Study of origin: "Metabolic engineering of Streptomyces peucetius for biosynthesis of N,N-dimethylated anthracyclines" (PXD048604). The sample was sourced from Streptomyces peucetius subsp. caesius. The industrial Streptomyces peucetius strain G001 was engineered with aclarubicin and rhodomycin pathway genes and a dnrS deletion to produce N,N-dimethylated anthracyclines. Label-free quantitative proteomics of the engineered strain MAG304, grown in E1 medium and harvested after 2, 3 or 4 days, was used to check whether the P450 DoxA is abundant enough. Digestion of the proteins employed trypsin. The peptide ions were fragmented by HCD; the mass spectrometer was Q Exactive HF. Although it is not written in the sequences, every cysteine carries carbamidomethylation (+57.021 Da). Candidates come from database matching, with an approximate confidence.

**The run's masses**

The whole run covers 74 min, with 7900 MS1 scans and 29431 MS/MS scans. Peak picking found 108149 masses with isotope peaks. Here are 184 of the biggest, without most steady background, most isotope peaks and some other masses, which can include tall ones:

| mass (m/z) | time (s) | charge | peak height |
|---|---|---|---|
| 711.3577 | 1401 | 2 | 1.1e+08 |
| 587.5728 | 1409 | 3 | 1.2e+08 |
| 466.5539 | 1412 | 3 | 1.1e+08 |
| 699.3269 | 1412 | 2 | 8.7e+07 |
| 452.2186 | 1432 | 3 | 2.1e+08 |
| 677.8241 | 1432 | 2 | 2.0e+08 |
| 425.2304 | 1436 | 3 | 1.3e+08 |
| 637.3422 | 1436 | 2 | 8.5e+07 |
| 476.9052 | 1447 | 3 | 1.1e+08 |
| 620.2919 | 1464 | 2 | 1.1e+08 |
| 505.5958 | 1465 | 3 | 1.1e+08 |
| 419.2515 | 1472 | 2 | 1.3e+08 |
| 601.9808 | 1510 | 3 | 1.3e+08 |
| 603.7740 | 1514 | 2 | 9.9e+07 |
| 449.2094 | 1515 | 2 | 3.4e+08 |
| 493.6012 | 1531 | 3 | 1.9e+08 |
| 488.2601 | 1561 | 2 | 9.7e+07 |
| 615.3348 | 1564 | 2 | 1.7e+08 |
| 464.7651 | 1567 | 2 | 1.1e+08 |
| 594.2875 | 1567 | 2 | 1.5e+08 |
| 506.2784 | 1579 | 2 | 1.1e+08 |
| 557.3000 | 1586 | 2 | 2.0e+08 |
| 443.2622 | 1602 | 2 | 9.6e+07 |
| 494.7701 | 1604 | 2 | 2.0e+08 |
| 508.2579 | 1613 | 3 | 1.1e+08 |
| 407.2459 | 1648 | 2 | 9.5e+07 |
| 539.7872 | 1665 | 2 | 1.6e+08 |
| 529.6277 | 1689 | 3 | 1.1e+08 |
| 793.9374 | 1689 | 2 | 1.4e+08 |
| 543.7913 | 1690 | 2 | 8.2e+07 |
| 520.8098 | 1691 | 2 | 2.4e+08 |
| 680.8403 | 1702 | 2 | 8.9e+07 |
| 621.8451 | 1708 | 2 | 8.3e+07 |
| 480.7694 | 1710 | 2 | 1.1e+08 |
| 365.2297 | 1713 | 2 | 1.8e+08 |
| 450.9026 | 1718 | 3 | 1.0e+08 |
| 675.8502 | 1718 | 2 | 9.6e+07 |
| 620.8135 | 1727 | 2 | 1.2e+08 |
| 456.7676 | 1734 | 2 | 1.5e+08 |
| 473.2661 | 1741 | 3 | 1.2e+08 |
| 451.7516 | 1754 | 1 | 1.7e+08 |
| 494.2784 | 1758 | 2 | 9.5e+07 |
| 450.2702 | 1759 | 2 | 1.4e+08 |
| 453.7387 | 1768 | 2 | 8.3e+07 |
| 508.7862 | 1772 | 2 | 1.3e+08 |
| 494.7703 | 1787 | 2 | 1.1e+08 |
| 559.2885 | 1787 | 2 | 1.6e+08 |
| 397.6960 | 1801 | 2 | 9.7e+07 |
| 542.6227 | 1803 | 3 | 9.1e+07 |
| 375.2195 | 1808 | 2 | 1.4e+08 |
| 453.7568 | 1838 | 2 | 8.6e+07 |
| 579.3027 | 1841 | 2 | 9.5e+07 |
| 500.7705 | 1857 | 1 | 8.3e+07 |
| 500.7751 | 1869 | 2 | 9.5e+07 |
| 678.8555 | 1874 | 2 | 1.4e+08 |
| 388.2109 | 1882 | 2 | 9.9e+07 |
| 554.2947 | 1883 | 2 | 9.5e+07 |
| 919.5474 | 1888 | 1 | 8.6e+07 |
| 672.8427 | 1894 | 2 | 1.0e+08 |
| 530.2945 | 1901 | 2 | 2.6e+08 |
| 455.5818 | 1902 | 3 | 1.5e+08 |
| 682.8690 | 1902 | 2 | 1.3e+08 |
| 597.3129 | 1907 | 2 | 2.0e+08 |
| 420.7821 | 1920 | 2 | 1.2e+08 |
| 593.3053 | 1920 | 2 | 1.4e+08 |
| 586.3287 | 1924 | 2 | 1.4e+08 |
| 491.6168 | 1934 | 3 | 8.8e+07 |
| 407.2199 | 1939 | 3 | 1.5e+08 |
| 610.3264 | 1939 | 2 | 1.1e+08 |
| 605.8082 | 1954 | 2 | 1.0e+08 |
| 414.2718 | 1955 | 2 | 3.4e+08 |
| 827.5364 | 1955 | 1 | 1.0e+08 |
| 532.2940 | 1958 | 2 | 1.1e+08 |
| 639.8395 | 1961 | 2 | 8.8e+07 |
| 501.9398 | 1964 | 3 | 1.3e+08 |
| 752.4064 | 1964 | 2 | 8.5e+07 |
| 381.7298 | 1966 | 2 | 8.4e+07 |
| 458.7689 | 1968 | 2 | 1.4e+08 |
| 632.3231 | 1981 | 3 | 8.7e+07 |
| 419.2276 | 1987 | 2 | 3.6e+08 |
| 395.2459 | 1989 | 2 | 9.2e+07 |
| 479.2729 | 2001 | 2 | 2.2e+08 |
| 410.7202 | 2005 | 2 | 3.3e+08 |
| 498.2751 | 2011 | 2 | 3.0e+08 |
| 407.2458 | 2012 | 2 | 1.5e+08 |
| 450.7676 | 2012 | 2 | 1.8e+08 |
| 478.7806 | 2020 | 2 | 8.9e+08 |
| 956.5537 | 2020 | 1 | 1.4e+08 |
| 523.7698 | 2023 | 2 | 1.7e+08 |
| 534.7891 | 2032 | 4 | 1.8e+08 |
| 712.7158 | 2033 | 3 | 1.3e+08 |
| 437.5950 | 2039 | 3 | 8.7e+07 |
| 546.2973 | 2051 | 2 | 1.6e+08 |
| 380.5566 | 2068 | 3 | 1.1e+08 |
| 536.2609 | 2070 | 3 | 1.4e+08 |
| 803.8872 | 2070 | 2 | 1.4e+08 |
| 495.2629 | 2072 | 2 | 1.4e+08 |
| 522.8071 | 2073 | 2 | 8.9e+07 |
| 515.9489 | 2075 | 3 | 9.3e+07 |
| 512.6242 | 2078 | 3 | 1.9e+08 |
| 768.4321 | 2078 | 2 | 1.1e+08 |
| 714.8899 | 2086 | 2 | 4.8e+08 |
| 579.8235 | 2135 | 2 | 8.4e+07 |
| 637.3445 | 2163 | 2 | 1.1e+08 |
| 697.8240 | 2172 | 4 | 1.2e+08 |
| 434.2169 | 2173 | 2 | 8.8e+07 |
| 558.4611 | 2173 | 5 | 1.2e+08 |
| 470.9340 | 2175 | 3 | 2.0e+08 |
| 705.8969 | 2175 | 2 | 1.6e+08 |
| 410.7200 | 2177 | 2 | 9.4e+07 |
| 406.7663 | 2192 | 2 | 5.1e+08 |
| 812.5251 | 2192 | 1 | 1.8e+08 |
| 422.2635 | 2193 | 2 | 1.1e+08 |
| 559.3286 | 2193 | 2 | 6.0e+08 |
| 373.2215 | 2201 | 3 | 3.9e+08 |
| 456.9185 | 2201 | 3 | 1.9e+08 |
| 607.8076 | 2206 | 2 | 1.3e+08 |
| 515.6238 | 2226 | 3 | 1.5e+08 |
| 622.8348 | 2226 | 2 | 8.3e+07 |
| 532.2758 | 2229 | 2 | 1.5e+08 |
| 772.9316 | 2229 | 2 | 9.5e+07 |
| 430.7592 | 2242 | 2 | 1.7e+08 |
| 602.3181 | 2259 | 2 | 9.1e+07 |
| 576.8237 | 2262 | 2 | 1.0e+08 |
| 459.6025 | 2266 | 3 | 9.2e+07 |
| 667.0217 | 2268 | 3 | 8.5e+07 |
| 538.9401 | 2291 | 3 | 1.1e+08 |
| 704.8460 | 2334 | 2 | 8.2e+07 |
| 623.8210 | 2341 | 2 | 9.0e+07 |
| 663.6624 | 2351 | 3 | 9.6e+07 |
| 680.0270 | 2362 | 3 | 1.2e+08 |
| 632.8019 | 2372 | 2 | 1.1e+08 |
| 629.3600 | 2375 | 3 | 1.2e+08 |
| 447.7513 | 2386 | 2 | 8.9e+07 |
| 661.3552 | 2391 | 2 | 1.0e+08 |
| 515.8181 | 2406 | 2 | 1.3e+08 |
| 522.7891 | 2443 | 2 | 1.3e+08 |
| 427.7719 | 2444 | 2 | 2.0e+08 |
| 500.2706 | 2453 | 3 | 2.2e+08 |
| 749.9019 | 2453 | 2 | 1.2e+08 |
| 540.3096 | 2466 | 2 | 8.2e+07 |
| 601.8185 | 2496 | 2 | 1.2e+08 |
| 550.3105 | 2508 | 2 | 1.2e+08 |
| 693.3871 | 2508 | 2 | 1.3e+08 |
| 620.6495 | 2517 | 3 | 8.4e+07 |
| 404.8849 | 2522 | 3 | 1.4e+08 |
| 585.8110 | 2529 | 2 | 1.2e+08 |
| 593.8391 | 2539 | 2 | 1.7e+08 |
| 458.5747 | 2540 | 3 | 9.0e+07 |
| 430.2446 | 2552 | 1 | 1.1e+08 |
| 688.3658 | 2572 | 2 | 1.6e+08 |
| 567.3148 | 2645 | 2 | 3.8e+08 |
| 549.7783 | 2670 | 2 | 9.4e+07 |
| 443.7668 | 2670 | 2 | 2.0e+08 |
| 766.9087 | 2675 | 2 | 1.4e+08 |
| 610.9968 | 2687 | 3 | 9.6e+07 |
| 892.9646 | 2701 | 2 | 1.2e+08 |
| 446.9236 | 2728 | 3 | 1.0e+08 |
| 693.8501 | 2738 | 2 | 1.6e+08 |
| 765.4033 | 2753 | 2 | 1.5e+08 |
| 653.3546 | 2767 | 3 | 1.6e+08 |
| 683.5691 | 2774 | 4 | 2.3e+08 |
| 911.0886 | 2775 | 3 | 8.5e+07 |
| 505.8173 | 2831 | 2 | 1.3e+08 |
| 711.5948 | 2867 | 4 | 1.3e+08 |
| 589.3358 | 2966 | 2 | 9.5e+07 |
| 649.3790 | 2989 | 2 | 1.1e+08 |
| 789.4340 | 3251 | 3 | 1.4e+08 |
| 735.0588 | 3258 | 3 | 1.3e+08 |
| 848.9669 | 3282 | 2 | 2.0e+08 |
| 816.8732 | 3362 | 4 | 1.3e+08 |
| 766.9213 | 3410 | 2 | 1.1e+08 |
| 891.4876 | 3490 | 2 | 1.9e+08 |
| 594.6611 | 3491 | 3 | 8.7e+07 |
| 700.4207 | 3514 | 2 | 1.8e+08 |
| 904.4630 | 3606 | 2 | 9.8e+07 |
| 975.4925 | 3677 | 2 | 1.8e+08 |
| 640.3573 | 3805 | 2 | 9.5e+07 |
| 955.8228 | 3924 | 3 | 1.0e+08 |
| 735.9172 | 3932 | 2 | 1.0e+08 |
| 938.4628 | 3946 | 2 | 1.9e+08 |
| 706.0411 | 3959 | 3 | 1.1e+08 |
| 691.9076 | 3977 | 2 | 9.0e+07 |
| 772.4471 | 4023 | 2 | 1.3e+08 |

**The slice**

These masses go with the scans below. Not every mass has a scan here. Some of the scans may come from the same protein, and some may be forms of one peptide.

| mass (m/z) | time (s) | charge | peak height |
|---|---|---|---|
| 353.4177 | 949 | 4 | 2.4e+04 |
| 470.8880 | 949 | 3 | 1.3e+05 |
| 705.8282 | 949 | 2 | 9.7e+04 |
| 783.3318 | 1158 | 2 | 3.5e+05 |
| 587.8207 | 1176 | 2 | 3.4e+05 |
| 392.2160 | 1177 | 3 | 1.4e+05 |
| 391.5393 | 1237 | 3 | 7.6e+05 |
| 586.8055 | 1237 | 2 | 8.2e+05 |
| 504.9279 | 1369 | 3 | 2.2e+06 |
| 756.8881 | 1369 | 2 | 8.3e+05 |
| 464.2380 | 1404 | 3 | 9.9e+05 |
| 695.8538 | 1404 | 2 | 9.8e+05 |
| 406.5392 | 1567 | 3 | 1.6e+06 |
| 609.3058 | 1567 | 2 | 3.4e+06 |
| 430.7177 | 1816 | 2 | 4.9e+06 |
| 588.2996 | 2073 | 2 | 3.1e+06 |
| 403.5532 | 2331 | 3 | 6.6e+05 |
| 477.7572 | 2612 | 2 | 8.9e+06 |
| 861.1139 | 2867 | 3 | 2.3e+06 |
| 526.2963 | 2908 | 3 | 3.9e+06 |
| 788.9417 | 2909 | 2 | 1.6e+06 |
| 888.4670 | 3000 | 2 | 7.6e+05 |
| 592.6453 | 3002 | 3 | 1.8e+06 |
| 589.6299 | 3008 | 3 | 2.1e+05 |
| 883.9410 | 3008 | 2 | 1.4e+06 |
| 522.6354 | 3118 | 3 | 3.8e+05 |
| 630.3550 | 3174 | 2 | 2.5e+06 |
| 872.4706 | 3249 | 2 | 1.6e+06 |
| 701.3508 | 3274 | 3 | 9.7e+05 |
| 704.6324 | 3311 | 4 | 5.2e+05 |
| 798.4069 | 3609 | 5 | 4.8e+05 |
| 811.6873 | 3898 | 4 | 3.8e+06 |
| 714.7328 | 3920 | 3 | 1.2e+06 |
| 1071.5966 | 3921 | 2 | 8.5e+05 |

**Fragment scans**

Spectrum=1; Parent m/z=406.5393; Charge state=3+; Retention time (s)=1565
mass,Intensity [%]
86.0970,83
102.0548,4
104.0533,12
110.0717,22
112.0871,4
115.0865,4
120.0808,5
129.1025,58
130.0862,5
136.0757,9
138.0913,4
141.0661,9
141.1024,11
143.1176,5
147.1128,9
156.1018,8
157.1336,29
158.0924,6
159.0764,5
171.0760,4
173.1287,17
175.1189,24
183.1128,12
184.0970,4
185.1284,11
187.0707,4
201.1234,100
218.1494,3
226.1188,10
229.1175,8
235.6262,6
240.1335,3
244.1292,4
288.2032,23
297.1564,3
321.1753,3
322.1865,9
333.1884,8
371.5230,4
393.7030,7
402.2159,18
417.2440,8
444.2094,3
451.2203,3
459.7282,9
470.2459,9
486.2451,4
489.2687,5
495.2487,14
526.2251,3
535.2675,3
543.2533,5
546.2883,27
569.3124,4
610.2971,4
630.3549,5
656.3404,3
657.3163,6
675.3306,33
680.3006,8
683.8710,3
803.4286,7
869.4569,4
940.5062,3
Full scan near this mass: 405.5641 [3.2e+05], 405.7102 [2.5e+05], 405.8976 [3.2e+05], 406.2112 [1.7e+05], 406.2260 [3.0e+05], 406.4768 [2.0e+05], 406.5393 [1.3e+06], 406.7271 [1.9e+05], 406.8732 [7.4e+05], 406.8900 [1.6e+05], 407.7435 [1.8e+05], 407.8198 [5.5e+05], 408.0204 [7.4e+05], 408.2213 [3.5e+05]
Best hit: DLADKEEELR - 0.99
From: Chaperone protein ClpB (clpB, A0ABY6ILD4)
Ions assigned:
  86.0970 L/I immonium
  102.0548 E immonium
  112.0871 R-17 immonium
  157.1336 int LA-28
  158.0924 y1-17
  159.0764 int AD-28
  175.1189 y1
  185.1284 int LA
  187.0707 int AD
  201.1234 a2
  229.1175 b2
  244.1292 int DK
  288.2032 y2
  393.7030 y6-17^2+
  402.2159 y6^2+
  417.2440 y3
  444.2094 int ADKE
  451.2203 y7-17^2+
  459.7282 y7^2+
  486.2451 y8-18^2+
  495.2487 y8^2+
  546.2883 y4
  657.3163 y5-18
  675.3306 y5
  803.4286 y6

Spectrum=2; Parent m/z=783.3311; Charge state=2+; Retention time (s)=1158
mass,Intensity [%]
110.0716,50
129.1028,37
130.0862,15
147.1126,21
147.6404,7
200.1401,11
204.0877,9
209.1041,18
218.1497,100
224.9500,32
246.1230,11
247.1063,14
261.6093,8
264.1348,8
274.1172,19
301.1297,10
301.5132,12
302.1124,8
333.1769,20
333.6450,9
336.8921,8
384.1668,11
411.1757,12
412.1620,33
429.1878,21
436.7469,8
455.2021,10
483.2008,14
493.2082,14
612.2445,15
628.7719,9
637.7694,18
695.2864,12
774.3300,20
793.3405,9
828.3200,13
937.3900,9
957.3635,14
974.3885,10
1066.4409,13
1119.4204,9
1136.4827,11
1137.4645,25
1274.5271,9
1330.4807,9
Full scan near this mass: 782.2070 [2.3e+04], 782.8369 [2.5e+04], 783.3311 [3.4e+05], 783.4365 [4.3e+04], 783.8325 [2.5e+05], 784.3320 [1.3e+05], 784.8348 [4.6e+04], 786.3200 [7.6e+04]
Best hit: not identified

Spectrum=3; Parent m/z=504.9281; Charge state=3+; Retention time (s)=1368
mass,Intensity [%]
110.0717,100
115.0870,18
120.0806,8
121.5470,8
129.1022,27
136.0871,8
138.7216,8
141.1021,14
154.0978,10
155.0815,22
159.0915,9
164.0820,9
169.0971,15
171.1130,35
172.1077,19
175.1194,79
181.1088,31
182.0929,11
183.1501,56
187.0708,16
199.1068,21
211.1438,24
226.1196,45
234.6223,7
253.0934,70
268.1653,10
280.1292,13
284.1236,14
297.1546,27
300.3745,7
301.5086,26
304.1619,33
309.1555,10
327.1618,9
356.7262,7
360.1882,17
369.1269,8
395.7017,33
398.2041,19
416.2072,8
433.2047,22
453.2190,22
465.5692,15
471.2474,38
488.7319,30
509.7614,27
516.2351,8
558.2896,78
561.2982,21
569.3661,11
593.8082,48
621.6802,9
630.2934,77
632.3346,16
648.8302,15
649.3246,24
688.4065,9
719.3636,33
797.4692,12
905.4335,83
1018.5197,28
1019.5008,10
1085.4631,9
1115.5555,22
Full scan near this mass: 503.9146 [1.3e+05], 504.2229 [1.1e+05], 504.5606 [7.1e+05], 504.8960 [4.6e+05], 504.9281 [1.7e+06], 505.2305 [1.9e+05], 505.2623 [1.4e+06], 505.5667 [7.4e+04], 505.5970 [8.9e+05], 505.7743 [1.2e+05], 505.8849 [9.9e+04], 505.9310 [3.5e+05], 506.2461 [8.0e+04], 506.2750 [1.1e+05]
Best hit: TPQAPLGESAKEER - 0.99
From: Arginine repressor (argR, A0ABY6I586)
Ions assigned:
  141.1021 int AP-28
  169.0971 int AP
  171.1130 a2
  175.1194 y1
  183.1501 int PL-28
  187.0708 int GE
  199.1068 b2
  211.1438 int PL
  226.1196 int PQ
  268.1653 int PLG
  297.1546 int PQA
  304.1619 y2
  309.1555 b3-18
  327.1618 b3
  360.1882 y6^2+
  398.2041 b4
  433.2047 y3
  453.2190 y8^2+
  471.2474 y13^3+
  509.7614 y9^2+
  558.2896 y10^2+
  561.2982 y4
  593.8082 y11^2+
  632.3346 y5
  648.8302 y12-18^2+
  649.3246 y12-17^2+
  719.3636 y6
  905.4335 y8
  1018.5197 y9
  1115.5555 y10

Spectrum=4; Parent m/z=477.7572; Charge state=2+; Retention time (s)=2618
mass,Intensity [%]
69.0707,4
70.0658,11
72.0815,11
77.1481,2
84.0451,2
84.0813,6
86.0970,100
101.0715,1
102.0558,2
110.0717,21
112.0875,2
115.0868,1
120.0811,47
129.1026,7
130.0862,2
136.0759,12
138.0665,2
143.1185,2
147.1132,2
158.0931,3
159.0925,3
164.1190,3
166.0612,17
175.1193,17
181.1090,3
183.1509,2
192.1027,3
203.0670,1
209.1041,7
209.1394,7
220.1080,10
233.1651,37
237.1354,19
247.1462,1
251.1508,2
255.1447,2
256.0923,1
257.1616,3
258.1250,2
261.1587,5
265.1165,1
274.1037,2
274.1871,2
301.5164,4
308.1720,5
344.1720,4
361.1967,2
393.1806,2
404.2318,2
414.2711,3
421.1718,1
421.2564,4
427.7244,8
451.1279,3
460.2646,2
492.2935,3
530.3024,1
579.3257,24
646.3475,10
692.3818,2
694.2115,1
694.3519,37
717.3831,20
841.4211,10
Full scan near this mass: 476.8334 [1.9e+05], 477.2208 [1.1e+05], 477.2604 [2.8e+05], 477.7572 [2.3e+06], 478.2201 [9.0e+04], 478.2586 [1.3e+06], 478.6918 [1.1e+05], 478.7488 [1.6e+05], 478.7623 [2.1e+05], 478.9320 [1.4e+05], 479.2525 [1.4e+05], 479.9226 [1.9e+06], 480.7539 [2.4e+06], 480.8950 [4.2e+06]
Best hit: IFDSAFVR - 0.99
Ions assigned:
  72.0815 V immonium
  86.0970 L/I immonium
  112.0875 R-17 immonium
  120.0811 F immonium
  158.0931 y1-17
  175.1193 y1
  203.0670 int DS
  233.1651 a2
  247.1462 int FV
  256.0923 int DSA-18
  257.1616 y2-17
  261.1587 b2
  274.1037 int DSA
  274.1871 y2
  404.2318 y3-17
  421.1718 int FDSA
  421.2564 y3
  492.2935 y4
  579.3257 y5
  694.3519 y6
  841.4211 y7

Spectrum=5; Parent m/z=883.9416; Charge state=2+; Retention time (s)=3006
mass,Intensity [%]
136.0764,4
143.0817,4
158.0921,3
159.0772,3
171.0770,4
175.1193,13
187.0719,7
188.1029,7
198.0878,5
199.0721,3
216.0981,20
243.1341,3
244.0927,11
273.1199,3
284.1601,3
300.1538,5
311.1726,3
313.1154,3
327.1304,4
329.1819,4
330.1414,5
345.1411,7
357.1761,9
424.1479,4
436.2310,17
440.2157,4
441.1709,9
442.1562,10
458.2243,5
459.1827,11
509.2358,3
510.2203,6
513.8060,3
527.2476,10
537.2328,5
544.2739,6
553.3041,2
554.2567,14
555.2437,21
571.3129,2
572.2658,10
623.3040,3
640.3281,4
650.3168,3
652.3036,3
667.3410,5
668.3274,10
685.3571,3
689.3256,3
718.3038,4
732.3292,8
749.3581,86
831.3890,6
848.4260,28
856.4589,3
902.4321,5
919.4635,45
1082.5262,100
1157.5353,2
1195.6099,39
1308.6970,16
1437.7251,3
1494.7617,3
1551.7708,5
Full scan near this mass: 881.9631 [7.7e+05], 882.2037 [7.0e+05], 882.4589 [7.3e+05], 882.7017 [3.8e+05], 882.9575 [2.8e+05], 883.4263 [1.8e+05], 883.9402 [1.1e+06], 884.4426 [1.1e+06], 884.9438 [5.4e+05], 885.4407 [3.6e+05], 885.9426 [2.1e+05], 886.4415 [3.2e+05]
Best hit: NTGGELIYAVPSEGGFR - 0.99
From: Arginine repressor (argR, A0ABY6I586)
Ions assigned:
  136.0764 Y immonium
  158.0921 y1-17
  159.0772 int TG
  175.1193 y1
  187.0719 int GE
  188.1029 a2
  198.0878 b2-18
  199.0721 b2-17
  216.0981 b2
  243.1341 int EL
  244.0927 int GGE
  273.1199 b3
  284.1601 int VPS
  300.1538 int GEL
  313.1154 b4-17
  330.1414 b4
  345.1411 int TGGE
  357.1761 int GGEL
  436.2310 y4
  441.1709 b5-18
  442.1562 b5-17
  459.1827 b5
  544.2739 a6
  554.2567 b6-18
  555.2437 b6-17
  572.2658 b6
  652.3036 y6
  667.3410 b7-18
  668.3274 b7-17
  685.3571 b7
  732.3292 y7-17
  749.3581 y7
  831.3890 b8-17
  848.4260 b8
  902.4321 b9-17
  919.4635 b9
  1082.5262 y10
  1195.6099 y11
  1308.6970 y12
  1437.7251 y13
  1494.7617 y14
  1551.7708 y15

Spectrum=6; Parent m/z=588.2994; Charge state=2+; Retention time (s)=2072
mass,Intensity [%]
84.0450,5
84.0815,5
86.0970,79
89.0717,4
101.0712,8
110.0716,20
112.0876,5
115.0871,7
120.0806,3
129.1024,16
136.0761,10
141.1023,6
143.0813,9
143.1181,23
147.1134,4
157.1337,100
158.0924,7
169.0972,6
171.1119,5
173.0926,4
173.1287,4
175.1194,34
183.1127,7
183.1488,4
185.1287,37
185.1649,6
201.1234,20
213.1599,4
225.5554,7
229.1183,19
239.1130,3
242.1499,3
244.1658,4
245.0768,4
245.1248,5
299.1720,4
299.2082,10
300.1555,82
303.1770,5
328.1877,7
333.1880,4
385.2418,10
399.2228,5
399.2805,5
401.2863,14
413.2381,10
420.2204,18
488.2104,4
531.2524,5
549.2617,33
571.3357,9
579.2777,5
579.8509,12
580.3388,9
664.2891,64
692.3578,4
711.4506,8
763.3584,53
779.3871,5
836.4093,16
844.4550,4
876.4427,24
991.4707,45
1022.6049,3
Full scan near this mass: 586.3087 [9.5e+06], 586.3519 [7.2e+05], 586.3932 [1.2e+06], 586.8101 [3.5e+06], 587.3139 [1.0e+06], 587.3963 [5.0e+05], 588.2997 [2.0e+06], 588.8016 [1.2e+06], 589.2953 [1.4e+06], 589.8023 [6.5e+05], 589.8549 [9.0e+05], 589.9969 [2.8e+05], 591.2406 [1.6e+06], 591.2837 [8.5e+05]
Best hit: AIDLVDESASR - 0.99
From: Chaperone protein ClpB (clpB, A0ABY6ILD4)
Ions assigned:
  84.0450 E-18 immonium
  86.0970 L/I immonium
  112.0876 R-17 immonium
  157.1337 a2
  158.0924 y1-17
  175.1194 y1
  185.1287 b2
  185.1649 int LV-28
  201.1234 int ID-28
  213.1599 int LV
  229.1183 int ID
  245.0768 int DE
  245.1248 y2-17
  300.1555 b3
  328.1877 int DLV
  333.1880 y3
  385.2418 a4
  413.2381 b4
  420.2204 y4
  531.2524 y5-18
  549.2617 y5
  664.2891 y6
  763.3584 y7
  876.4427 y8
  991.4707 y9
Probable co-eluting peptide: AAAQGSLAMMAR, charge 2, m/z 589.30; its peaks: b2 143.0813, y5 579.2777, y6 692.3578, y7 779.3871, y8 836.4093

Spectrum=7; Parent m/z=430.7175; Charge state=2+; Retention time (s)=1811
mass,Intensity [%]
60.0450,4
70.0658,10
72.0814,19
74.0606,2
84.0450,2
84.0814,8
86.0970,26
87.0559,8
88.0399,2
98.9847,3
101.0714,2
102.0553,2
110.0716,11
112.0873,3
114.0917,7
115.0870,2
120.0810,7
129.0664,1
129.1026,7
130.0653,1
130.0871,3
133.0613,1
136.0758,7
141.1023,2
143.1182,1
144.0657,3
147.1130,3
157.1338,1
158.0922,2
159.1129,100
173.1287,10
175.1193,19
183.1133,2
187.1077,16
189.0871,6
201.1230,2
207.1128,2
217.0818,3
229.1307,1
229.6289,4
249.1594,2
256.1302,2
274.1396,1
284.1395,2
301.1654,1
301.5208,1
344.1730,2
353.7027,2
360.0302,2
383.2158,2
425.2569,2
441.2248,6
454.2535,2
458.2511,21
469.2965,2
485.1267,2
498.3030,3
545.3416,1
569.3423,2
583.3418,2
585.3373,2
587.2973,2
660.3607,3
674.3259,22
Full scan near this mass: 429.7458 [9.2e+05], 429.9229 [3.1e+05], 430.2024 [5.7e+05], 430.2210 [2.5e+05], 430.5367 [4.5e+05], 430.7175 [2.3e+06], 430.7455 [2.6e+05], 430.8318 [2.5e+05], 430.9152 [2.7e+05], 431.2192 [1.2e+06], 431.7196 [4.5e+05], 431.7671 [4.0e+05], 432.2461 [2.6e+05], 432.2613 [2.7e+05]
Best hit: SVSEPWR - 0.98
From: 6,7-dimethyl-8-ribityllumazine synthase (ribH, A0ABY6I2Q4)
Ions assigned:
  60.0450 a1
  70.0658 P immonium
  72.0814 V immonium
  84.0450 E-18 immonium
  102.0553 E immonium
  112.0873 R-17 immonium
  158.0922 y1-17
  159.1129 a2
  175.1193 y1
  187.1077 b2
  189.0871 int SE-28
  217.0818 int SE
  256.1302 b3-18
  274.1396 b3
  284.1395 int PW
  344.1730 y2-17
  441.2248 y3-17
  458.2511 y3
  587.2973 y4
  674.3259 y5

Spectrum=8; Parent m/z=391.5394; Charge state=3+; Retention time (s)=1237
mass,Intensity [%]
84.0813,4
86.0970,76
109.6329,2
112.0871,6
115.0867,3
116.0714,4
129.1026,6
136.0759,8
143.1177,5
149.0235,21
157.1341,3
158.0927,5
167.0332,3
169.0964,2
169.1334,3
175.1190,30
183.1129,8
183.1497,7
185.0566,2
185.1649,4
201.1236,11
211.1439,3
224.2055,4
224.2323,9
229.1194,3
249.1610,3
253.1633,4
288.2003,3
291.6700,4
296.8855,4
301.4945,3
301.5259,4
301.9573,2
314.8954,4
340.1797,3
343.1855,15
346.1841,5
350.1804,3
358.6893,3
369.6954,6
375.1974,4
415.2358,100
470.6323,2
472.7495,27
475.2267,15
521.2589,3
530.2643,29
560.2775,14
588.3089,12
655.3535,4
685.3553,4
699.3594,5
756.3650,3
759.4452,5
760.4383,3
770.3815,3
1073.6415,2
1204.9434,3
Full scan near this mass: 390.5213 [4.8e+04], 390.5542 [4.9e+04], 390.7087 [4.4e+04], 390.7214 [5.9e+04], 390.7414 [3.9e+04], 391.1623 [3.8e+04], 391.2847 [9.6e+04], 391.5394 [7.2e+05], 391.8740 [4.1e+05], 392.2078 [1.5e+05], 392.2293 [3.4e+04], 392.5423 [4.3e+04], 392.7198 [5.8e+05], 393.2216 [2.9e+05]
Best hit: LDDLRGQAER - 0.99
From: Chaperone protein ClpB (clpB, A0ABY6ILD4)
Ions assigned:
  86.0970 L/I immonium
  112.0871 R-17 immonium
  158.0927 y1-17
  175.1190 y1
  201.1236 a2
  229.1194 b2
  350.1804 y6-17^2+
  358.6893 y6^2+
  375.1974 y3
  415.2358 y7^2+
  472.7495 y8^2+
  521.2589 y9-18^2+
  530.2643 y9^2+
  560.2775 y5
  699.3594 y6-17

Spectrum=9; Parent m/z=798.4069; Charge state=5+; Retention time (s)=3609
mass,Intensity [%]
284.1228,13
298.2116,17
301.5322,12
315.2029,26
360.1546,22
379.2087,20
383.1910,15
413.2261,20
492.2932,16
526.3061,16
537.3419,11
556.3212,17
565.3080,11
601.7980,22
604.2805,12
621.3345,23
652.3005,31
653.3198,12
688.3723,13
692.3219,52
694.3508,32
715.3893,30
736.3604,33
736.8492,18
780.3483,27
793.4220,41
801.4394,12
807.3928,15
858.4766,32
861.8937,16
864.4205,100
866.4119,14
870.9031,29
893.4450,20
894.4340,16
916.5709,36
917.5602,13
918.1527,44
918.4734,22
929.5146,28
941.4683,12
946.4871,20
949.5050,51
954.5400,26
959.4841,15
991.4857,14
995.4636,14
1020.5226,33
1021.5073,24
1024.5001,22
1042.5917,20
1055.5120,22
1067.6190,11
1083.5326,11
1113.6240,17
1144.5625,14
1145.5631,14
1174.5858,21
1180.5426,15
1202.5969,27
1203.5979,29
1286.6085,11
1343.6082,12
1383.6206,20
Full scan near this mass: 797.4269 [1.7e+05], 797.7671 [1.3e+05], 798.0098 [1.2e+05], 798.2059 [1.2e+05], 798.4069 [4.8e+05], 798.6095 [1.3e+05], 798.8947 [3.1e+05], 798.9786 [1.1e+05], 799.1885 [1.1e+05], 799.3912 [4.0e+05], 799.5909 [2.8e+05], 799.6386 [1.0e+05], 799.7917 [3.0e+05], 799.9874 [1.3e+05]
Best hit: none found

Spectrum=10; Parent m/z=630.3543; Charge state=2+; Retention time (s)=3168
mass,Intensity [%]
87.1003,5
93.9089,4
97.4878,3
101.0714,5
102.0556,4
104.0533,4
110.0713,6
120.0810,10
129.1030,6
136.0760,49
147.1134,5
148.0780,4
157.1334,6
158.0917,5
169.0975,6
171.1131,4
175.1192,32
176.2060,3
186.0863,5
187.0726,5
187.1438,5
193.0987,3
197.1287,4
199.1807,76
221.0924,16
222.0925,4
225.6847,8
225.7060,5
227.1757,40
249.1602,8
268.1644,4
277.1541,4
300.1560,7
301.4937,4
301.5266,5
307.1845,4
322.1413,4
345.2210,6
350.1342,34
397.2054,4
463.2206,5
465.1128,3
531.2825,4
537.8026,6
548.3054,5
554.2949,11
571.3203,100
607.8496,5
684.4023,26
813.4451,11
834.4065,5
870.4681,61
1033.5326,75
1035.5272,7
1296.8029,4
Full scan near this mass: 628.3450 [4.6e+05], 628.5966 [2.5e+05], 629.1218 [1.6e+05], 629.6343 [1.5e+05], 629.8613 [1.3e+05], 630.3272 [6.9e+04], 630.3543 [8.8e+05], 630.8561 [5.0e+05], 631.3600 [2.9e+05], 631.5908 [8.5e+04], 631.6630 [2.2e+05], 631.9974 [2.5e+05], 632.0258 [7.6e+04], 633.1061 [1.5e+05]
Best hit: LLYGEIPGLER - 0.99
From: Chaperone protein ClpB (clpB, A0ABY6ILD4)
Ions assigned:
  102.0556 E immonium
  136.0760 Y immonium
  158.0917 y1-17
  171.1131 int GL
  175.1192 y1
  187.0726 int GE
  193.0987 int YG-28
  199.1807 a2
  221.0924 int YG
  227.1757 b2
  249.1602 int LY-28
  268.1644 int IPG
  277.1541 int LY
  300.1560 int GEI
  350.1342 int YGE
  397.2054 int GEIP
  463.2206 int LYGE
  554.2949 y5-17
  571.3203 y5
  684.4023 y6
  813.4451 y7
  870.4681 y8
  1033.5326 y9

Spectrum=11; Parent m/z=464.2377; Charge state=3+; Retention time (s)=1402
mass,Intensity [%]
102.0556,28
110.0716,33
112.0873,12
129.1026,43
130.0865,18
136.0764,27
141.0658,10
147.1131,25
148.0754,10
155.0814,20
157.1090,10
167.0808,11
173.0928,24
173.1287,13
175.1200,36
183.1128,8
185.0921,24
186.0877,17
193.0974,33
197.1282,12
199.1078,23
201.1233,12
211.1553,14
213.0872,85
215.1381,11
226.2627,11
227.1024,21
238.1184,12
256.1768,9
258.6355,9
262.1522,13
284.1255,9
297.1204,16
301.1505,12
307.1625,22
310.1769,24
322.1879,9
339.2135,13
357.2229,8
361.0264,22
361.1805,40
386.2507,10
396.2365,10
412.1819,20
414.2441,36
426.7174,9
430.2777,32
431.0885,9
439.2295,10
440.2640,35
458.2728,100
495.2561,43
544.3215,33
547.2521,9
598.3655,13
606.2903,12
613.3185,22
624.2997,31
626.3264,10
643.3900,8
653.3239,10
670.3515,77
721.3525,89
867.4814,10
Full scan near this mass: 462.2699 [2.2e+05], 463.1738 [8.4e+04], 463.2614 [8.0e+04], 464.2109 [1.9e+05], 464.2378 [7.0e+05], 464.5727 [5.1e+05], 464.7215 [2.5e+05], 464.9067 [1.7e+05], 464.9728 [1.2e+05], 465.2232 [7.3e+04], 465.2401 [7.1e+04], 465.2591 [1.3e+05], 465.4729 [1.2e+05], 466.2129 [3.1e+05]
Best hit: RVTTPDPEGQYK - 0.99
From: Chaperone protein ClpB (clpB, A0ABY6ILD4)
Ions assigned:
  102.0556 E immonium
  112.0873 R-17 immonium
  129.1026 y1-18
  130.0865 y1-17
  136.0764 Y immonium
  147.1131 y1
  256.1768 b2
  284.1255 int PEG
  310.1769 y2
  339.2135 b3-18
  357.2229 b3
  361.1805 y6^2+
  412.1819 int PEGQ
  430.2777 a4
  440.2640 b4-18
  458.2728 b4
  495.2561 y4
  606.2903 y5-18
  624.2997 y5
  653.3239 b6-17
  670.3515 b6
  721.3525 y6

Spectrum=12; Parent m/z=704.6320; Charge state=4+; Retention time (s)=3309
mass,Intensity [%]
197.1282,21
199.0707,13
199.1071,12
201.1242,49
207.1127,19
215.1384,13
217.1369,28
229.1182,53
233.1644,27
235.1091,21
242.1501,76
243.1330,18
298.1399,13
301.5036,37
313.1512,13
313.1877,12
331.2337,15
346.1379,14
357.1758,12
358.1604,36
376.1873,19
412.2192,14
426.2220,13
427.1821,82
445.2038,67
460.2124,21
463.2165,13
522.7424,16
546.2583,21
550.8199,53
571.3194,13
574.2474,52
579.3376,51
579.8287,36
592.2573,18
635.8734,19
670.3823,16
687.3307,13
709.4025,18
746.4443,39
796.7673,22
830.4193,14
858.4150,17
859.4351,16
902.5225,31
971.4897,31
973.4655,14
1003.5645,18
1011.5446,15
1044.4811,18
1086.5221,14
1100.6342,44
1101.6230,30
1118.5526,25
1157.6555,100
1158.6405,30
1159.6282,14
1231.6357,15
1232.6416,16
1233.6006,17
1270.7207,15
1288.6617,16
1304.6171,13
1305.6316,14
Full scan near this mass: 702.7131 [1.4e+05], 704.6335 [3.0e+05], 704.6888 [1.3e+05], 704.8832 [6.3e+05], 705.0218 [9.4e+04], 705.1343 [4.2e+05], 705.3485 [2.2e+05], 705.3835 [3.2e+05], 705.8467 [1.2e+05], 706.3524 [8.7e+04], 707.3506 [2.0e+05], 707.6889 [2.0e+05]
Best hit: AGIADPDRPTGSFLFLGPTGVGKTELAK - 0.90
From: Chaperone protein ClpB (clpB, A0ABY6ILD4)
Ions assigned:
  201.1242 y2-17
  242.1501 b3
  313.1512 int GPTG
  313.1877 b4
  331.2337 y3
  357.1758 int GIAD
  412.2192 int PTGVG
  550.8199 y11^2+
  579.3376 y12^2+
  635.8734 y13^2+
  709.4025 y14^2+
  746.4443 y7
  796.7673 y23^3+
  902.5225 y9
  1003.5645 y10
  1100.6342 y11
  1157.6555 y12
  1270.7207 y13

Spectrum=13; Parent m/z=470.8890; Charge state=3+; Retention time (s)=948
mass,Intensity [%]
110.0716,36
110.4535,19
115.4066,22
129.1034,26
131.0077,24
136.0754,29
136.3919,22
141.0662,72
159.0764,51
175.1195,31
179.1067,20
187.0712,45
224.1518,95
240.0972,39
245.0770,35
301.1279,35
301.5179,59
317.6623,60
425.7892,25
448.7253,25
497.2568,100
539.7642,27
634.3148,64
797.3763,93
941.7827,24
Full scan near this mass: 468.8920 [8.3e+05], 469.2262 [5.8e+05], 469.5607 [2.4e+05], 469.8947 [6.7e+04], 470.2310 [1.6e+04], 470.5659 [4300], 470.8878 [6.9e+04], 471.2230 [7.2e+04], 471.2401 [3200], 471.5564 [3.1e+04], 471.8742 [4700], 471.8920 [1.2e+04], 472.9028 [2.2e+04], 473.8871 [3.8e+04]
Best hit: ADEQAVYHGHQR - 0.99
From: WGR domain-containing protein (OGH68_25390, A0ABY6IBW6)
Ions assigned:
  110.0716 H immonium
  136.0754 Y immonium
  159.0764 a2
  175.1195 y1
  187.0712 b2
  245.0770 int DE
  301.1279 int YH
  317.6623 y5^2+
  448.7253 y7^2+
  497.2568 y4
  539.7642 y9-17^2+
  634.3148 y5
  797.3763 y6

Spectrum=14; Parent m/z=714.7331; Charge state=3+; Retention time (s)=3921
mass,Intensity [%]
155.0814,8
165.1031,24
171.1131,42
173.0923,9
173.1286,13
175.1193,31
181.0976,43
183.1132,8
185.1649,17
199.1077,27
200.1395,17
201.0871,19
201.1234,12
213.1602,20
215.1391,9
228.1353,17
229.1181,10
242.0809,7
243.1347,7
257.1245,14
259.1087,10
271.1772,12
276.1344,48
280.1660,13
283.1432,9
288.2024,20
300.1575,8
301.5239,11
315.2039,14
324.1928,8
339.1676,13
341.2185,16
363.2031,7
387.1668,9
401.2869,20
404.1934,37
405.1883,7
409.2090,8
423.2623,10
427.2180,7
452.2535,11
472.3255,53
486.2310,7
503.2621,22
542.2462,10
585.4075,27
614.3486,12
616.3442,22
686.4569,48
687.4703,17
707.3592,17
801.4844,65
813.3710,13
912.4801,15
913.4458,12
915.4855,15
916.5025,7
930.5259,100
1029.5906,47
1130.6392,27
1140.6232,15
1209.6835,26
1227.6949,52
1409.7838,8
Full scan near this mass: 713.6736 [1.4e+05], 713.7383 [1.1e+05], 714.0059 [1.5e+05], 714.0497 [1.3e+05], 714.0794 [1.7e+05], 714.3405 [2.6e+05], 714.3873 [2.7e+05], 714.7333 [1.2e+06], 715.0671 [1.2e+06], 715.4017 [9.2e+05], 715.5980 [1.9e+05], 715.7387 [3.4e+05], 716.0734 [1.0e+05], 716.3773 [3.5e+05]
Best hit: FQQVLVAEPTVEDTIAILR - 0.99
From: Chaperone protein ClpB (clpB, A0ABY6ILD4)
Ions assigned:
  171.1131 int VA
  173.0923 int AE-28
  173.1286 int TV-28
  175.1193 y1
  181.0976 int PT-18
  183.1132 int TV-18
  185.1649 int VL-28
  199.1077 int PT
  200.1395 int QV-28
  201.0871 int AE
  201.1234 int TV
  213.1602 int VL
  215.1391 int TI
  228.1353 int QV
  229.1181 int VE
  257.1245 int QQ
  259.1087 b2-17
  271.1772 y2-17
  276.1344 b2
  288.2024 y2
  300.1575 int VAE
  341.2185 int QVL
  387.1668 b3-17
  401.2869 y3
  404.1934 b3
  427.2180 int EPTV
  472.3255 y4
  486.2310 b4-17
  503.2621 b4
  542.2462 int PTVED
  585.4075 y5
  614.3486 y11^2+
  616.3442 b5
  686.4569 y6
  801.4844 y7
  915.4855 b8
  930.5259 y8
  1029.5906 y9
  1130.6392 y10
  1209.6835 y11-18
  1227.6949 y11

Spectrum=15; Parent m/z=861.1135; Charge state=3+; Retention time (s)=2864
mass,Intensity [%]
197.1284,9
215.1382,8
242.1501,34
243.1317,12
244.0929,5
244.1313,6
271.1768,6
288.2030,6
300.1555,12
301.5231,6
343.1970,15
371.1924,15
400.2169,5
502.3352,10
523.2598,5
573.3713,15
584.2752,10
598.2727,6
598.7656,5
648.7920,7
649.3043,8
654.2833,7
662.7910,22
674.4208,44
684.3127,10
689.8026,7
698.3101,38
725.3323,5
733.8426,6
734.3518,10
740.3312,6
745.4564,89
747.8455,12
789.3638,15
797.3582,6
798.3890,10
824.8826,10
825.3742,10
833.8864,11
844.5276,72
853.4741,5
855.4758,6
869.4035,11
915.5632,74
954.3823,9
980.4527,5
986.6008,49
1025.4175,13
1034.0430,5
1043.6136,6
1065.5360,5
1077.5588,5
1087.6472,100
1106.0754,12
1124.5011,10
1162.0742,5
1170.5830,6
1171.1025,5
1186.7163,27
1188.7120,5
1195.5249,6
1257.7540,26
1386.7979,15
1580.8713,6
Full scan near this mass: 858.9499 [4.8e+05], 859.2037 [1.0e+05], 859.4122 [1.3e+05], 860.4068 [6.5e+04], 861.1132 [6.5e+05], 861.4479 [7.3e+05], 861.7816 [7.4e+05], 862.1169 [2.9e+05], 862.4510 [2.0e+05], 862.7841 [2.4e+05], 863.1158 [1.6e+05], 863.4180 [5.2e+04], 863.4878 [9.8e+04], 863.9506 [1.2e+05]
Best hit: AGIEGSNEDKGHEAVTAAVATATILR - 0.50 / AGLEGSNEDKGHEAVTAAVATATILR - 0.50
The sequence fits with Ile and with Leu.
From: 6,7-dimethyl-8-ribityllumazine synthase (ribH, A0ABY6I2Q4)
Ions assigned for the first candidate:
  197.1284 int TI-18
  215.1382 int TI
  242.1501 b3
  243.1317 int IE
  244.0929 int NE
  244.1313 int DK
  271.1768 y2-17
  288.2030 y2
  300.1555 int GIE
  343.1970 a4
  371.1924 b4
  502.3352 y4
  573.3713 y5
  598.2727 b12^2+
  654.2833 b13-17^2+
  662.7910 b13^2+
  674.4208 y6
  689.8026 b14-17^2+
  698.3101 b14^2+
  745.4564 y7
  747.8455 b15^2+
  789.3638 b16-18^2+
  824.8826 b17-18^2+
  825.3742 b17-17^2+
  833.8864 b17^2+
  844.5276 y8
  869.4035 b18^2+
  915.5632 y9
  986.6008 y10
  1034.0430 y20^2+
  1077.5588 y21^2+
  1087.6472 y11
  1106.0754 y22^2+
  1162.0742 y23-17^2+
  1170.5830 y23^2+
  1186.7163 y12
  1195.5249 b12
  1257.7540 y13
  1386.7979 y14
  1580.8713 y16

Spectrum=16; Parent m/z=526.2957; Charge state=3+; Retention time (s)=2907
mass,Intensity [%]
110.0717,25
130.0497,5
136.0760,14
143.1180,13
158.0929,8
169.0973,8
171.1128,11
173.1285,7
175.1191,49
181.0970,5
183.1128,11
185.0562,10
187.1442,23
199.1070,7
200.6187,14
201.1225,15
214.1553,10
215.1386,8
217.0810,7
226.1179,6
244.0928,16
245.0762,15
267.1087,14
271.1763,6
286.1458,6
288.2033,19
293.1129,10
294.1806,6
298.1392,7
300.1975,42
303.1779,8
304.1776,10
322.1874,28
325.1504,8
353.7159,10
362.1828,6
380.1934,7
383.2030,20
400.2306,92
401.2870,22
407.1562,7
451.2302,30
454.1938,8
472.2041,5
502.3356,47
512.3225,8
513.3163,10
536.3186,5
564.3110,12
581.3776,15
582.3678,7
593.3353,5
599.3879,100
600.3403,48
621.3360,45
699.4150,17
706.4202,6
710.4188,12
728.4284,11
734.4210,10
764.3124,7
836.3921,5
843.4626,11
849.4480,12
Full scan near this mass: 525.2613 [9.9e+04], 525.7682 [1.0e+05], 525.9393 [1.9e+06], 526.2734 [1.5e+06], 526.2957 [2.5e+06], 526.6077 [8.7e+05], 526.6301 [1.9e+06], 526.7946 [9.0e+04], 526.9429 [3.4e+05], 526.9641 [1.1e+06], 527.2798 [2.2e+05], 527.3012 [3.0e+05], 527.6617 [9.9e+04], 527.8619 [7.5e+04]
Best hit: ALHELGIDEPTLLR - 0.99
From: 6,7-dimethyl-8-ribityllumazine synthase (ribH, A0ABY6I2Q4)
Ions assigned:
  110.0717 H immonium
  143.1180 int LG-28
  158.0929 y1-17
  171.1128 int LG
  175.1191 y1
  181.0970 int PT-18
  187.1442 int TL-28
  199.1070 int PT
  215.1386 int TL
  217.0810 int DE-28
  226.1179 b4^2+
  245.0762 int DE
  267.1087 int HE
  271.1763 y2-17
  288.2033 y2
  300.1975 y5^2+
  304.1776 b3-18
  322.1874 b3
  362.1828 int LHE-18
  380.1934 int LHE
  401.2870 y3
  451.2302 b4
  502.3356 y4
  536.3186 a5
  564.3110 b5
  581.3776 y5-18
  599.3879 y5
  621.3360 b6
  706.4202 a7
  710.4188 y6-18
  728.4284 y6
  734.4210 b7
  843.4626 y7
  849.4480 b8
Probable co-eluting peptide: EVNEYEIVSIPGAR, charge 3, m/z 525.94; its peaks: y3 303.1779, y4 400.2306, b4 472.2041, y5 513.3163, y7 699.4150, b6 764.3124

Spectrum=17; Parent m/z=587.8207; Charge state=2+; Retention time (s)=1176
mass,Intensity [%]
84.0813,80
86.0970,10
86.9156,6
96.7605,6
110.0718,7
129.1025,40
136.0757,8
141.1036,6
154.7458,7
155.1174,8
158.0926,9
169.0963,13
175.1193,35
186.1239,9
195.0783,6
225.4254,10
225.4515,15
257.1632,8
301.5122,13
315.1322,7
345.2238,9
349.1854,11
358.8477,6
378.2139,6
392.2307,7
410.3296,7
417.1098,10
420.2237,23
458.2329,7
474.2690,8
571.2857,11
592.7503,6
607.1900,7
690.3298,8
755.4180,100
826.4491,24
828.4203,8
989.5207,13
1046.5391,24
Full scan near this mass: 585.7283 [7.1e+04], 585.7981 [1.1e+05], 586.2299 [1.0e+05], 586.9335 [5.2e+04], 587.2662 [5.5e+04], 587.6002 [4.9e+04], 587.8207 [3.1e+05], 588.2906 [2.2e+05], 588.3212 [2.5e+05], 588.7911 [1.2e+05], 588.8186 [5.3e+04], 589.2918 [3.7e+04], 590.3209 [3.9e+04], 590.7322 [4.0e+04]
Best hit: KGYAPAVQGQR - 0.99
From: WGR domain-containing protein (OGH68_25390, A0ABY6IBW6)
Ions assigned:
  84.0813 K-17 immonium
  136.0757 Y immonium
  158.0926 y1-17
  169.0963 b2-17
  175.1193 y1
  186.1239 b2
  349.1854 b3
  378.2139 y7^2+
  392.2307 a4
  420.2237 b4
  571.2857 b6-17
  755.4180 y7
  826.4491 y8
  989.5207 y9
  1046.5391 y10

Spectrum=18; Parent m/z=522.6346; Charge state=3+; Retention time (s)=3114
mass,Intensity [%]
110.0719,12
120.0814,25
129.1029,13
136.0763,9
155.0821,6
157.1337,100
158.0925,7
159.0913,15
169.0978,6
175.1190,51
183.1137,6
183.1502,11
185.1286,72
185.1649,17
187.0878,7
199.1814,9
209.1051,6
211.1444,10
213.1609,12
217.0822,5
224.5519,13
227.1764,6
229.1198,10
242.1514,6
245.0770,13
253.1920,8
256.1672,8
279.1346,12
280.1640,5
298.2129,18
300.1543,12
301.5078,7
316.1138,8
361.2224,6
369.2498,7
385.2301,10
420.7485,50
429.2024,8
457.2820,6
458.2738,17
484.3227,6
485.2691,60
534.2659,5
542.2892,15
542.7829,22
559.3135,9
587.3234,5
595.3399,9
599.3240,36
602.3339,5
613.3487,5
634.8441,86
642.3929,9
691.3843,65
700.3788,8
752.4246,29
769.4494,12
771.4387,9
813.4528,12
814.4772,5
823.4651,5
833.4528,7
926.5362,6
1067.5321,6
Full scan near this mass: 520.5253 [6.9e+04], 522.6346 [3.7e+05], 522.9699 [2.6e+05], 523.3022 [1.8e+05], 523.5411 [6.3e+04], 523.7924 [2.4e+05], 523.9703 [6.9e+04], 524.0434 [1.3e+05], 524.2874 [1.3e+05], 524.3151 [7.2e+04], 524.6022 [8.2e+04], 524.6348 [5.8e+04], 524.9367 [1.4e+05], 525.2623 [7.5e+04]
Best hit: ALIALDEAPLPMRR - 0.99
Ions assigned:
  157.1337 a2
  158.0925 y1-17
  169.0978 int AP
  175.1190 y1
  183.1502 int PL-28
  185.1286 b2
  199.1814 int LI-28
  211.1444 int PL
  217.0822 int DE-28
  227.1764 int LI
  229.1198 int LD
  245.0770 int DE
  280.1640 y4^2+
  298.2129 b3
  300.1543 int ALD
  316.1138 int DEA
  369.2498 b4
  385.2301 y6^2+
  420.7485 y7^2+
  485.2691 y8^2+
  534.2659 y9-17^2+
  542.2892 y4-17
  542.7829 y9^2+
  559.3135 y4
  595.3399 int PLPMR
  599.3240 y10^2+
  634.8441 y11^2+
  691.3843 y12^2+
  752.4246 y6-17
  769.4494 y6
  823.4651 y7-17
  1067.5321 y9-17

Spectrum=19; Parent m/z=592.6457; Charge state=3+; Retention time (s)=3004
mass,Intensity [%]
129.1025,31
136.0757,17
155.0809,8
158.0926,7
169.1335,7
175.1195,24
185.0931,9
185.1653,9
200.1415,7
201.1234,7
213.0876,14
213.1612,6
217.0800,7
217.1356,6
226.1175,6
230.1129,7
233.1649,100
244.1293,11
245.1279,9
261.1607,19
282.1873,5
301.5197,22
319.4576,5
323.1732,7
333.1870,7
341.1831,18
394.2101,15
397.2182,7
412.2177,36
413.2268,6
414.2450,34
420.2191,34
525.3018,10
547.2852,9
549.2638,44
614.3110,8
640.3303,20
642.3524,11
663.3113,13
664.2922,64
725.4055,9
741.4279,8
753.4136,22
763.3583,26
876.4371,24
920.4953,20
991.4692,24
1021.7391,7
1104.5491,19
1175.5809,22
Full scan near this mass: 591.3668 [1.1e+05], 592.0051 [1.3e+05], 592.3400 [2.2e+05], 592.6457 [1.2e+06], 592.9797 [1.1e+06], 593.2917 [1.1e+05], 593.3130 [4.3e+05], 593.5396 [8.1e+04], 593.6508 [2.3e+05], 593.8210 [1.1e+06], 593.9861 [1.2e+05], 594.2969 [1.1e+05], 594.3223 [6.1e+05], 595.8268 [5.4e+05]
Compared with scan 6, the neutral mass is about 600.33 Da heavier. Shared peaks include scan 6's y1, y3, y4, y5, y6, y7, y8 and y9.
Best hit: FLPDKAIDLVDESASR - 0.99
From: Chaperone protein ClpB (clpB, A0ABY6ILD4)
Ions assigned:
  158.0926 y1-17
  175.1195 y1
  185.0931 int PD-28
  185.1653 int LV-28
  200.1415 int KA
  213.0876 int PD
  213.1612 int LV
  217.0800 int ES
  233.1649 a2
  244.1293 int DK
  245.1279 y2-17
  261.1607 b2
  333.1870 y3
  341.1831 int PDK
  412.2177 int PDKA
  420.2191 y4
  525.3018 int PDKAI
  549.2638 y5
  640.3303 int PDKAID
  664.2922 y6
  763.3583 y7
  876.4371 y8
  991.4692 y9
  1104.5491 y10
  1175.5809 y11

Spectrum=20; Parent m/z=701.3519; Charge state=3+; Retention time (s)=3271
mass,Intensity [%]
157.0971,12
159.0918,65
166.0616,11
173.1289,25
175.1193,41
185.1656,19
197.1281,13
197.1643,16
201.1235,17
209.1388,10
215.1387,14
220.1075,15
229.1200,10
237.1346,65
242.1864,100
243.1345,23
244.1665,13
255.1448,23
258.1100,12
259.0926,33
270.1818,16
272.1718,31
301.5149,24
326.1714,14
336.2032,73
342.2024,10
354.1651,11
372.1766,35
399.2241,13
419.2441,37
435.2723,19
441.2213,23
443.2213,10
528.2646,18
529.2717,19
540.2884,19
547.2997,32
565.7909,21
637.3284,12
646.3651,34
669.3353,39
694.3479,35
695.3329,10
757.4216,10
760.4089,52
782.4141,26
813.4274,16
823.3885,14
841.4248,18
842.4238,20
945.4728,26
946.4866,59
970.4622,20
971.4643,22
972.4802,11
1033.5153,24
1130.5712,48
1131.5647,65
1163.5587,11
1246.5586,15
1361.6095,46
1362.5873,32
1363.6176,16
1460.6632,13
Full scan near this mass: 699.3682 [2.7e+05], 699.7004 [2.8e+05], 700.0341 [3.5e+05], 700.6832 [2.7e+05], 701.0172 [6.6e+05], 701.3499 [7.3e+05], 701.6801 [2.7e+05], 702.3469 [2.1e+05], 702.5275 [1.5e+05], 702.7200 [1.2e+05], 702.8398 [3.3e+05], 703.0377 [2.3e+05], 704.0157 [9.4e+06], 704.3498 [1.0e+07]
Best hit: VHVVSDGFEPSWNVQFPR as its M+2 isotope - 0.99
From: WGR domain-containing protein (OGH68_25390, A0ABY6IBW6)
Ions assigned:
  159.0918 W immonium
  175.1193 y1
  209.1388 a2
  237.1346 b2
  255.1448 y2-17
  272.1718 y2
  336.2032 b3
  419.2441 y3
  435.2723 b4
  547.2997 y4
  565.7909 y9^2+
  637.3284 b6
  646.3651 y5
  694.3479 b7
  695.3329 y11-17^2+
  760.4089 y6
  813.4274 a8
  841.4248 b8
  842.4238 b8 iso1
  946.4866 y7
  970.4622 b9
  971.4643 b9 iso1
  1033.5153 y8
  1130.5712 y9
  1131.5647 y9 iso1

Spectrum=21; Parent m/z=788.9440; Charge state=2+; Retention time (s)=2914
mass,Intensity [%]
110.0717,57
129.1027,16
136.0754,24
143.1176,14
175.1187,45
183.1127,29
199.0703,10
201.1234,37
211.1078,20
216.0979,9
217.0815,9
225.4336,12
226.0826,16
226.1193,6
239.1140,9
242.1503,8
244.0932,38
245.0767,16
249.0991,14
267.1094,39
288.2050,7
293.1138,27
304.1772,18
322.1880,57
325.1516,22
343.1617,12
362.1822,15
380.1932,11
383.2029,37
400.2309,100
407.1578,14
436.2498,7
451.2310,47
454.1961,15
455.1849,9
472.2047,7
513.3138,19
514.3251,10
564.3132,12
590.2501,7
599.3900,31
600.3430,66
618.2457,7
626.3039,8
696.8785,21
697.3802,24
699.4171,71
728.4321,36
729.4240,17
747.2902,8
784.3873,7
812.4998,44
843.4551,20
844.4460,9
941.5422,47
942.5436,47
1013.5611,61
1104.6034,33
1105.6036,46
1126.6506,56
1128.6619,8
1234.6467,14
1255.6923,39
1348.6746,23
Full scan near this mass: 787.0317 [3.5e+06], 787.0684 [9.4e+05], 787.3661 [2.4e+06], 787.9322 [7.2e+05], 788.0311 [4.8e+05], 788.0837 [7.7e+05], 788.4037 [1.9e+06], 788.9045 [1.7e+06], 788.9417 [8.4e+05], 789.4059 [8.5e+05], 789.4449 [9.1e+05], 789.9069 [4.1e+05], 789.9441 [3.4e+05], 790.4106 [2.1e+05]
Same neutral mass as scan 16, in a different charge state and at about the same time. Recurring here: that scan's b3, b4, b5, y1, y2, y5, y6 and y7.
Best hit: ALHELGIDEPTLLR - 0.99
From: 6,7-dimethyl-8-ribityllumazine synthase (ribH, A0ABY6I2Q4)
Ions assigned:
  110.0717 H immonium
  175.1187 y1
  288.2050 y2
  304.1772 b3-18
  322.1880 b3
  362.1822 int LHE-18
  380.1932 int LHE
  451.2310 b4
  564.3132 b5
  599.3900 y5
  696.8785 y12^2+
  697.3802 y12^2+ iso1
  728.4321 y6
  843.4551 y7
  1013.5611 y9
  1126.6506 y10
  1255.6923 y11
Probable co-eluting peptide: EVNEYEIVSIPGAR, charge 2, m/z 788.41; its peaks: b3 343.1617, y4 400.2309, b4 472.2047, y5 513.3138, y7 699.4171, y8 812.4998, y9 941.5422, y10 1104.6034

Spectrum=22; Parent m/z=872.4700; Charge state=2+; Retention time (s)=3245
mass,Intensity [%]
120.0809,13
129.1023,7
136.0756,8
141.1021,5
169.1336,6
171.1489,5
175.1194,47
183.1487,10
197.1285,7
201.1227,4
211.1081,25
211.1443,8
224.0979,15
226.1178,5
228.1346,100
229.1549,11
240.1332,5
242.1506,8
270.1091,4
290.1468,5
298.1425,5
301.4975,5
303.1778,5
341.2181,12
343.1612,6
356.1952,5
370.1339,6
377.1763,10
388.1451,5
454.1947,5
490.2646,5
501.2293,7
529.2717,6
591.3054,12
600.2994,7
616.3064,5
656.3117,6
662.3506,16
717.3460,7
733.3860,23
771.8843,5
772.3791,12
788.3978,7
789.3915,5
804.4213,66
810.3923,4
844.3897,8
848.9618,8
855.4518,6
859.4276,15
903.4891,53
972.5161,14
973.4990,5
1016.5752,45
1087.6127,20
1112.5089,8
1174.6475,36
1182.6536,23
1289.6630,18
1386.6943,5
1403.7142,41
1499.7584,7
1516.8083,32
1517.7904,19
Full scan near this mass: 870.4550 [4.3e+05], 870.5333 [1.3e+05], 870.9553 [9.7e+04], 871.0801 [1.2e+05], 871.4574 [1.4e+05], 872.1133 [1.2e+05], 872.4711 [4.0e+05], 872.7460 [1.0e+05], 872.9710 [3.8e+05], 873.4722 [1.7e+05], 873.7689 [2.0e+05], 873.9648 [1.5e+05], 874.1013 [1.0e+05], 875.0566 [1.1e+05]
Best hit: VQINDSALVAAATLSDR - 0.99
From: Chaperone protein ClpB (clpB, A0ABY6ILD4)
Ions assigned:
  175.1194 y1
  201.1227 int LS
  211.1081 b2-17
  228.1346 b2
  242.1506 int QI
  290.1468 y2
  341.2181 b3
  343.1612 int IND
  356.1952 int QIN
  377.1763 y3
  388.1451 int NDSA
  490.2646 y4
  591.3054 y5
  662.3506 y6
  733.3860 y7
  804.4213 y8
  903.4891 y9
  1016.5752 y10
  1087.6127 y11
  1174.6475 y12
  1289.6630 y13
  1386.6943 y14-17
  1403.7142 y14
  1499.7584 y15-17
  1516.8083 y15

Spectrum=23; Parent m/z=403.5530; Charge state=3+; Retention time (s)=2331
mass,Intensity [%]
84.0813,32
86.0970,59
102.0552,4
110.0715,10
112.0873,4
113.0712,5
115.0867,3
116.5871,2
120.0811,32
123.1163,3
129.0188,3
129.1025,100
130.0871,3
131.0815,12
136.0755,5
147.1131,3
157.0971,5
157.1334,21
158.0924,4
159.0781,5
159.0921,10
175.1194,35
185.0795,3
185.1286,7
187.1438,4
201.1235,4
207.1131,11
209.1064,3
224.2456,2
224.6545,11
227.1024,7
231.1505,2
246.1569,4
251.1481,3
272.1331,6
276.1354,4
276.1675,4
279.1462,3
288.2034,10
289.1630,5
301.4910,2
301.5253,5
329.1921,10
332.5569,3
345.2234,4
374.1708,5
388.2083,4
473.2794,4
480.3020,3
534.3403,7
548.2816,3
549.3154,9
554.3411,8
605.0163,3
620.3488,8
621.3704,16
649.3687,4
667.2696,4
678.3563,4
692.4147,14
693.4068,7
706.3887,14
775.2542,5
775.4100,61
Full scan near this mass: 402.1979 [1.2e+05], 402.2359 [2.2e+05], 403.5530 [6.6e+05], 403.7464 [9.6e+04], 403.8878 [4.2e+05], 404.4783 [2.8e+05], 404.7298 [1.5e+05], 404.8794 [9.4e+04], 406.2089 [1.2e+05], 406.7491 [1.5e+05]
Best hit: ASFKPEFLNR - 0.99
From: Chaperone protein ClpB (clpB, A0ABY6ILD4)
Ions assigned:
  84.0813 K-17 immonium
  86.0970 L/I immonium
  102.0552 E immonium
  112.0873 R-17 immonium
  120.0811 F immonium
  131.0815 a2
  158.0924 y1-17
  159.0781 b2
  175.1194 y1
  272.1331 y2-17
  289.1630 y2
  374.1708 int PEF
  388.2083 y6^2+
  549.3154 y4
  678.3563 y5
  775.4100 y6

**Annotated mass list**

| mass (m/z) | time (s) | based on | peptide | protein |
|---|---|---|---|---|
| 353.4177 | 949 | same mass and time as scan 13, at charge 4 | ADEQAVYHGHQR | WGR domain-containing protein (A0ABY6IBW6) |
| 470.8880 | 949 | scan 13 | ADEQAVYHGHQR | WGR domain-containing protein (A0ABY6IBW6) |
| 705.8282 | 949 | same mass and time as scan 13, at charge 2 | ADEQAVYHGHQR | WGR domain-containing protein (A0ABY6IBW6) |
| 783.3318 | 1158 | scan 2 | unknown | - |
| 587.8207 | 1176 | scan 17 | KGYAPAVQGQR | WGR domain-containing protein (A0ABY6IBW6) |
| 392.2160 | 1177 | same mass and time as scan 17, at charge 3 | KGYAPAVQGQR | WGR domain-containing protein (A0ABY6IBW6) |
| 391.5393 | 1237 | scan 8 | LDDLRGQAER | clpB |
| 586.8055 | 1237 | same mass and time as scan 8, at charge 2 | LDDLRGQAER | clpB |
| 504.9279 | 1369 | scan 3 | TPQAPLGESAKEER | argR |
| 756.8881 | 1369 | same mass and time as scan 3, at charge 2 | TPQAPLGESAKEER | argR |
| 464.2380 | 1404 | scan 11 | RVTTPDPEGQYK | clpB |
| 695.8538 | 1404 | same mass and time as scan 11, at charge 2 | RVTTPDPEGQYK | clpB |
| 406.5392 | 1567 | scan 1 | DLADKEEELR | clpB |
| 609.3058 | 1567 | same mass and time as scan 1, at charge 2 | DLADKEEELR | clpB |
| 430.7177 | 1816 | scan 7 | SVSEPWR | ribH |
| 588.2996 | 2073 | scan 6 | AIDLVDESASR | clpB |
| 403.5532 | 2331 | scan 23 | ASFKPEFLNR | clpB |
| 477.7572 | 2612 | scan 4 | IFDSAFVR | - |
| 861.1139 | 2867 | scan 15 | AGIEGSNEDKGHEAVTAAVATATILR (I or L uncertain) | ribH |
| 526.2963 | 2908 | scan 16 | ALHELGIDEPTLLR | ribH |
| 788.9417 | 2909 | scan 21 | ALHELGIDEPTLLR | ribH |
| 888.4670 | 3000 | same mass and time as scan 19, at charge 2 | FLPDKAIDLVDESASR | clpB |
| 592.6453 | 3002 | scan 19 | FLPDKAIDLVDESASR | clpB |
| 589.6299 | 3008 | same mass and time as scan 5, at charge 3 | NTGGELIYAVPSEGGFR | argR |
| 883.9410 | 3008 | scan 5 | NTGGELIYAVPSEGGFR | argR |
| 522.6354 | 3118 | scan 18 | ALIALDEAPLPMRR | - |
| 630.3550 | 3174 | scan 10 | LLYGEIPGLER | clpB |
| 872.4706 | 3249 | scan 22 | VQINDSALVAAATLSDR | clpB |
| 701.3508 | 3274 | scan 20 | VHVVSDGFEPSWNVQFPR as its M+2 isotope | WGR domain-containing protein (A0ABY6IBW6) |
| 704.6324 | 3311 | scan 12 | AGIADPDRPTGSFLFLGPTGVGKTELAK | clpB |
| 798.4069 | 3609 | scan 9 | unknown | - |
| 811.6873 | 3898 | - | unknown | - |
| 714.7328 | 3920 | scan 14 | FQQVLVAEPTVEDTIAILR | clpB |
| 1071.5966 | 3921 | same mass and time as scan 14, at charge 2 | FQQVLVAEPTVEDTIAILR | clpB |

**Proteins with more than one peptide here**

- Scans 1, 6, 8, 10, 11, 12, 14, 19, 22 and 23: 10 peptides of Chaperone protein ClpB (clpB, A0ABY6ILD4). These scans cover residues 149-160, 335-353, 365-381, 387-402, 449-458, 481-490, 503-513, 595-622 and 751-760 of its 863 residues.
- Scans 3 and 5: 2 peptides of Arginine repressor (argR, A0ABY6I586). These scans cover residues 70-100 of its 178 residues.
- Scans 7, 15, 16 and 21: 3 peptides of 6,7-dimethyl-8-ribityllumazine synthase (ribH, A0ABY6I2Q4). These scans cover residues 41-54 and 129-161 of its 161 residues.
- Scans 13, 17 and 20: 3 peptides of WGR domain-containing protein (OGH68_25390, A0ABY6IBW6). These scans cover residues 68-78, 232-243 and 430-447 of its 479 residues.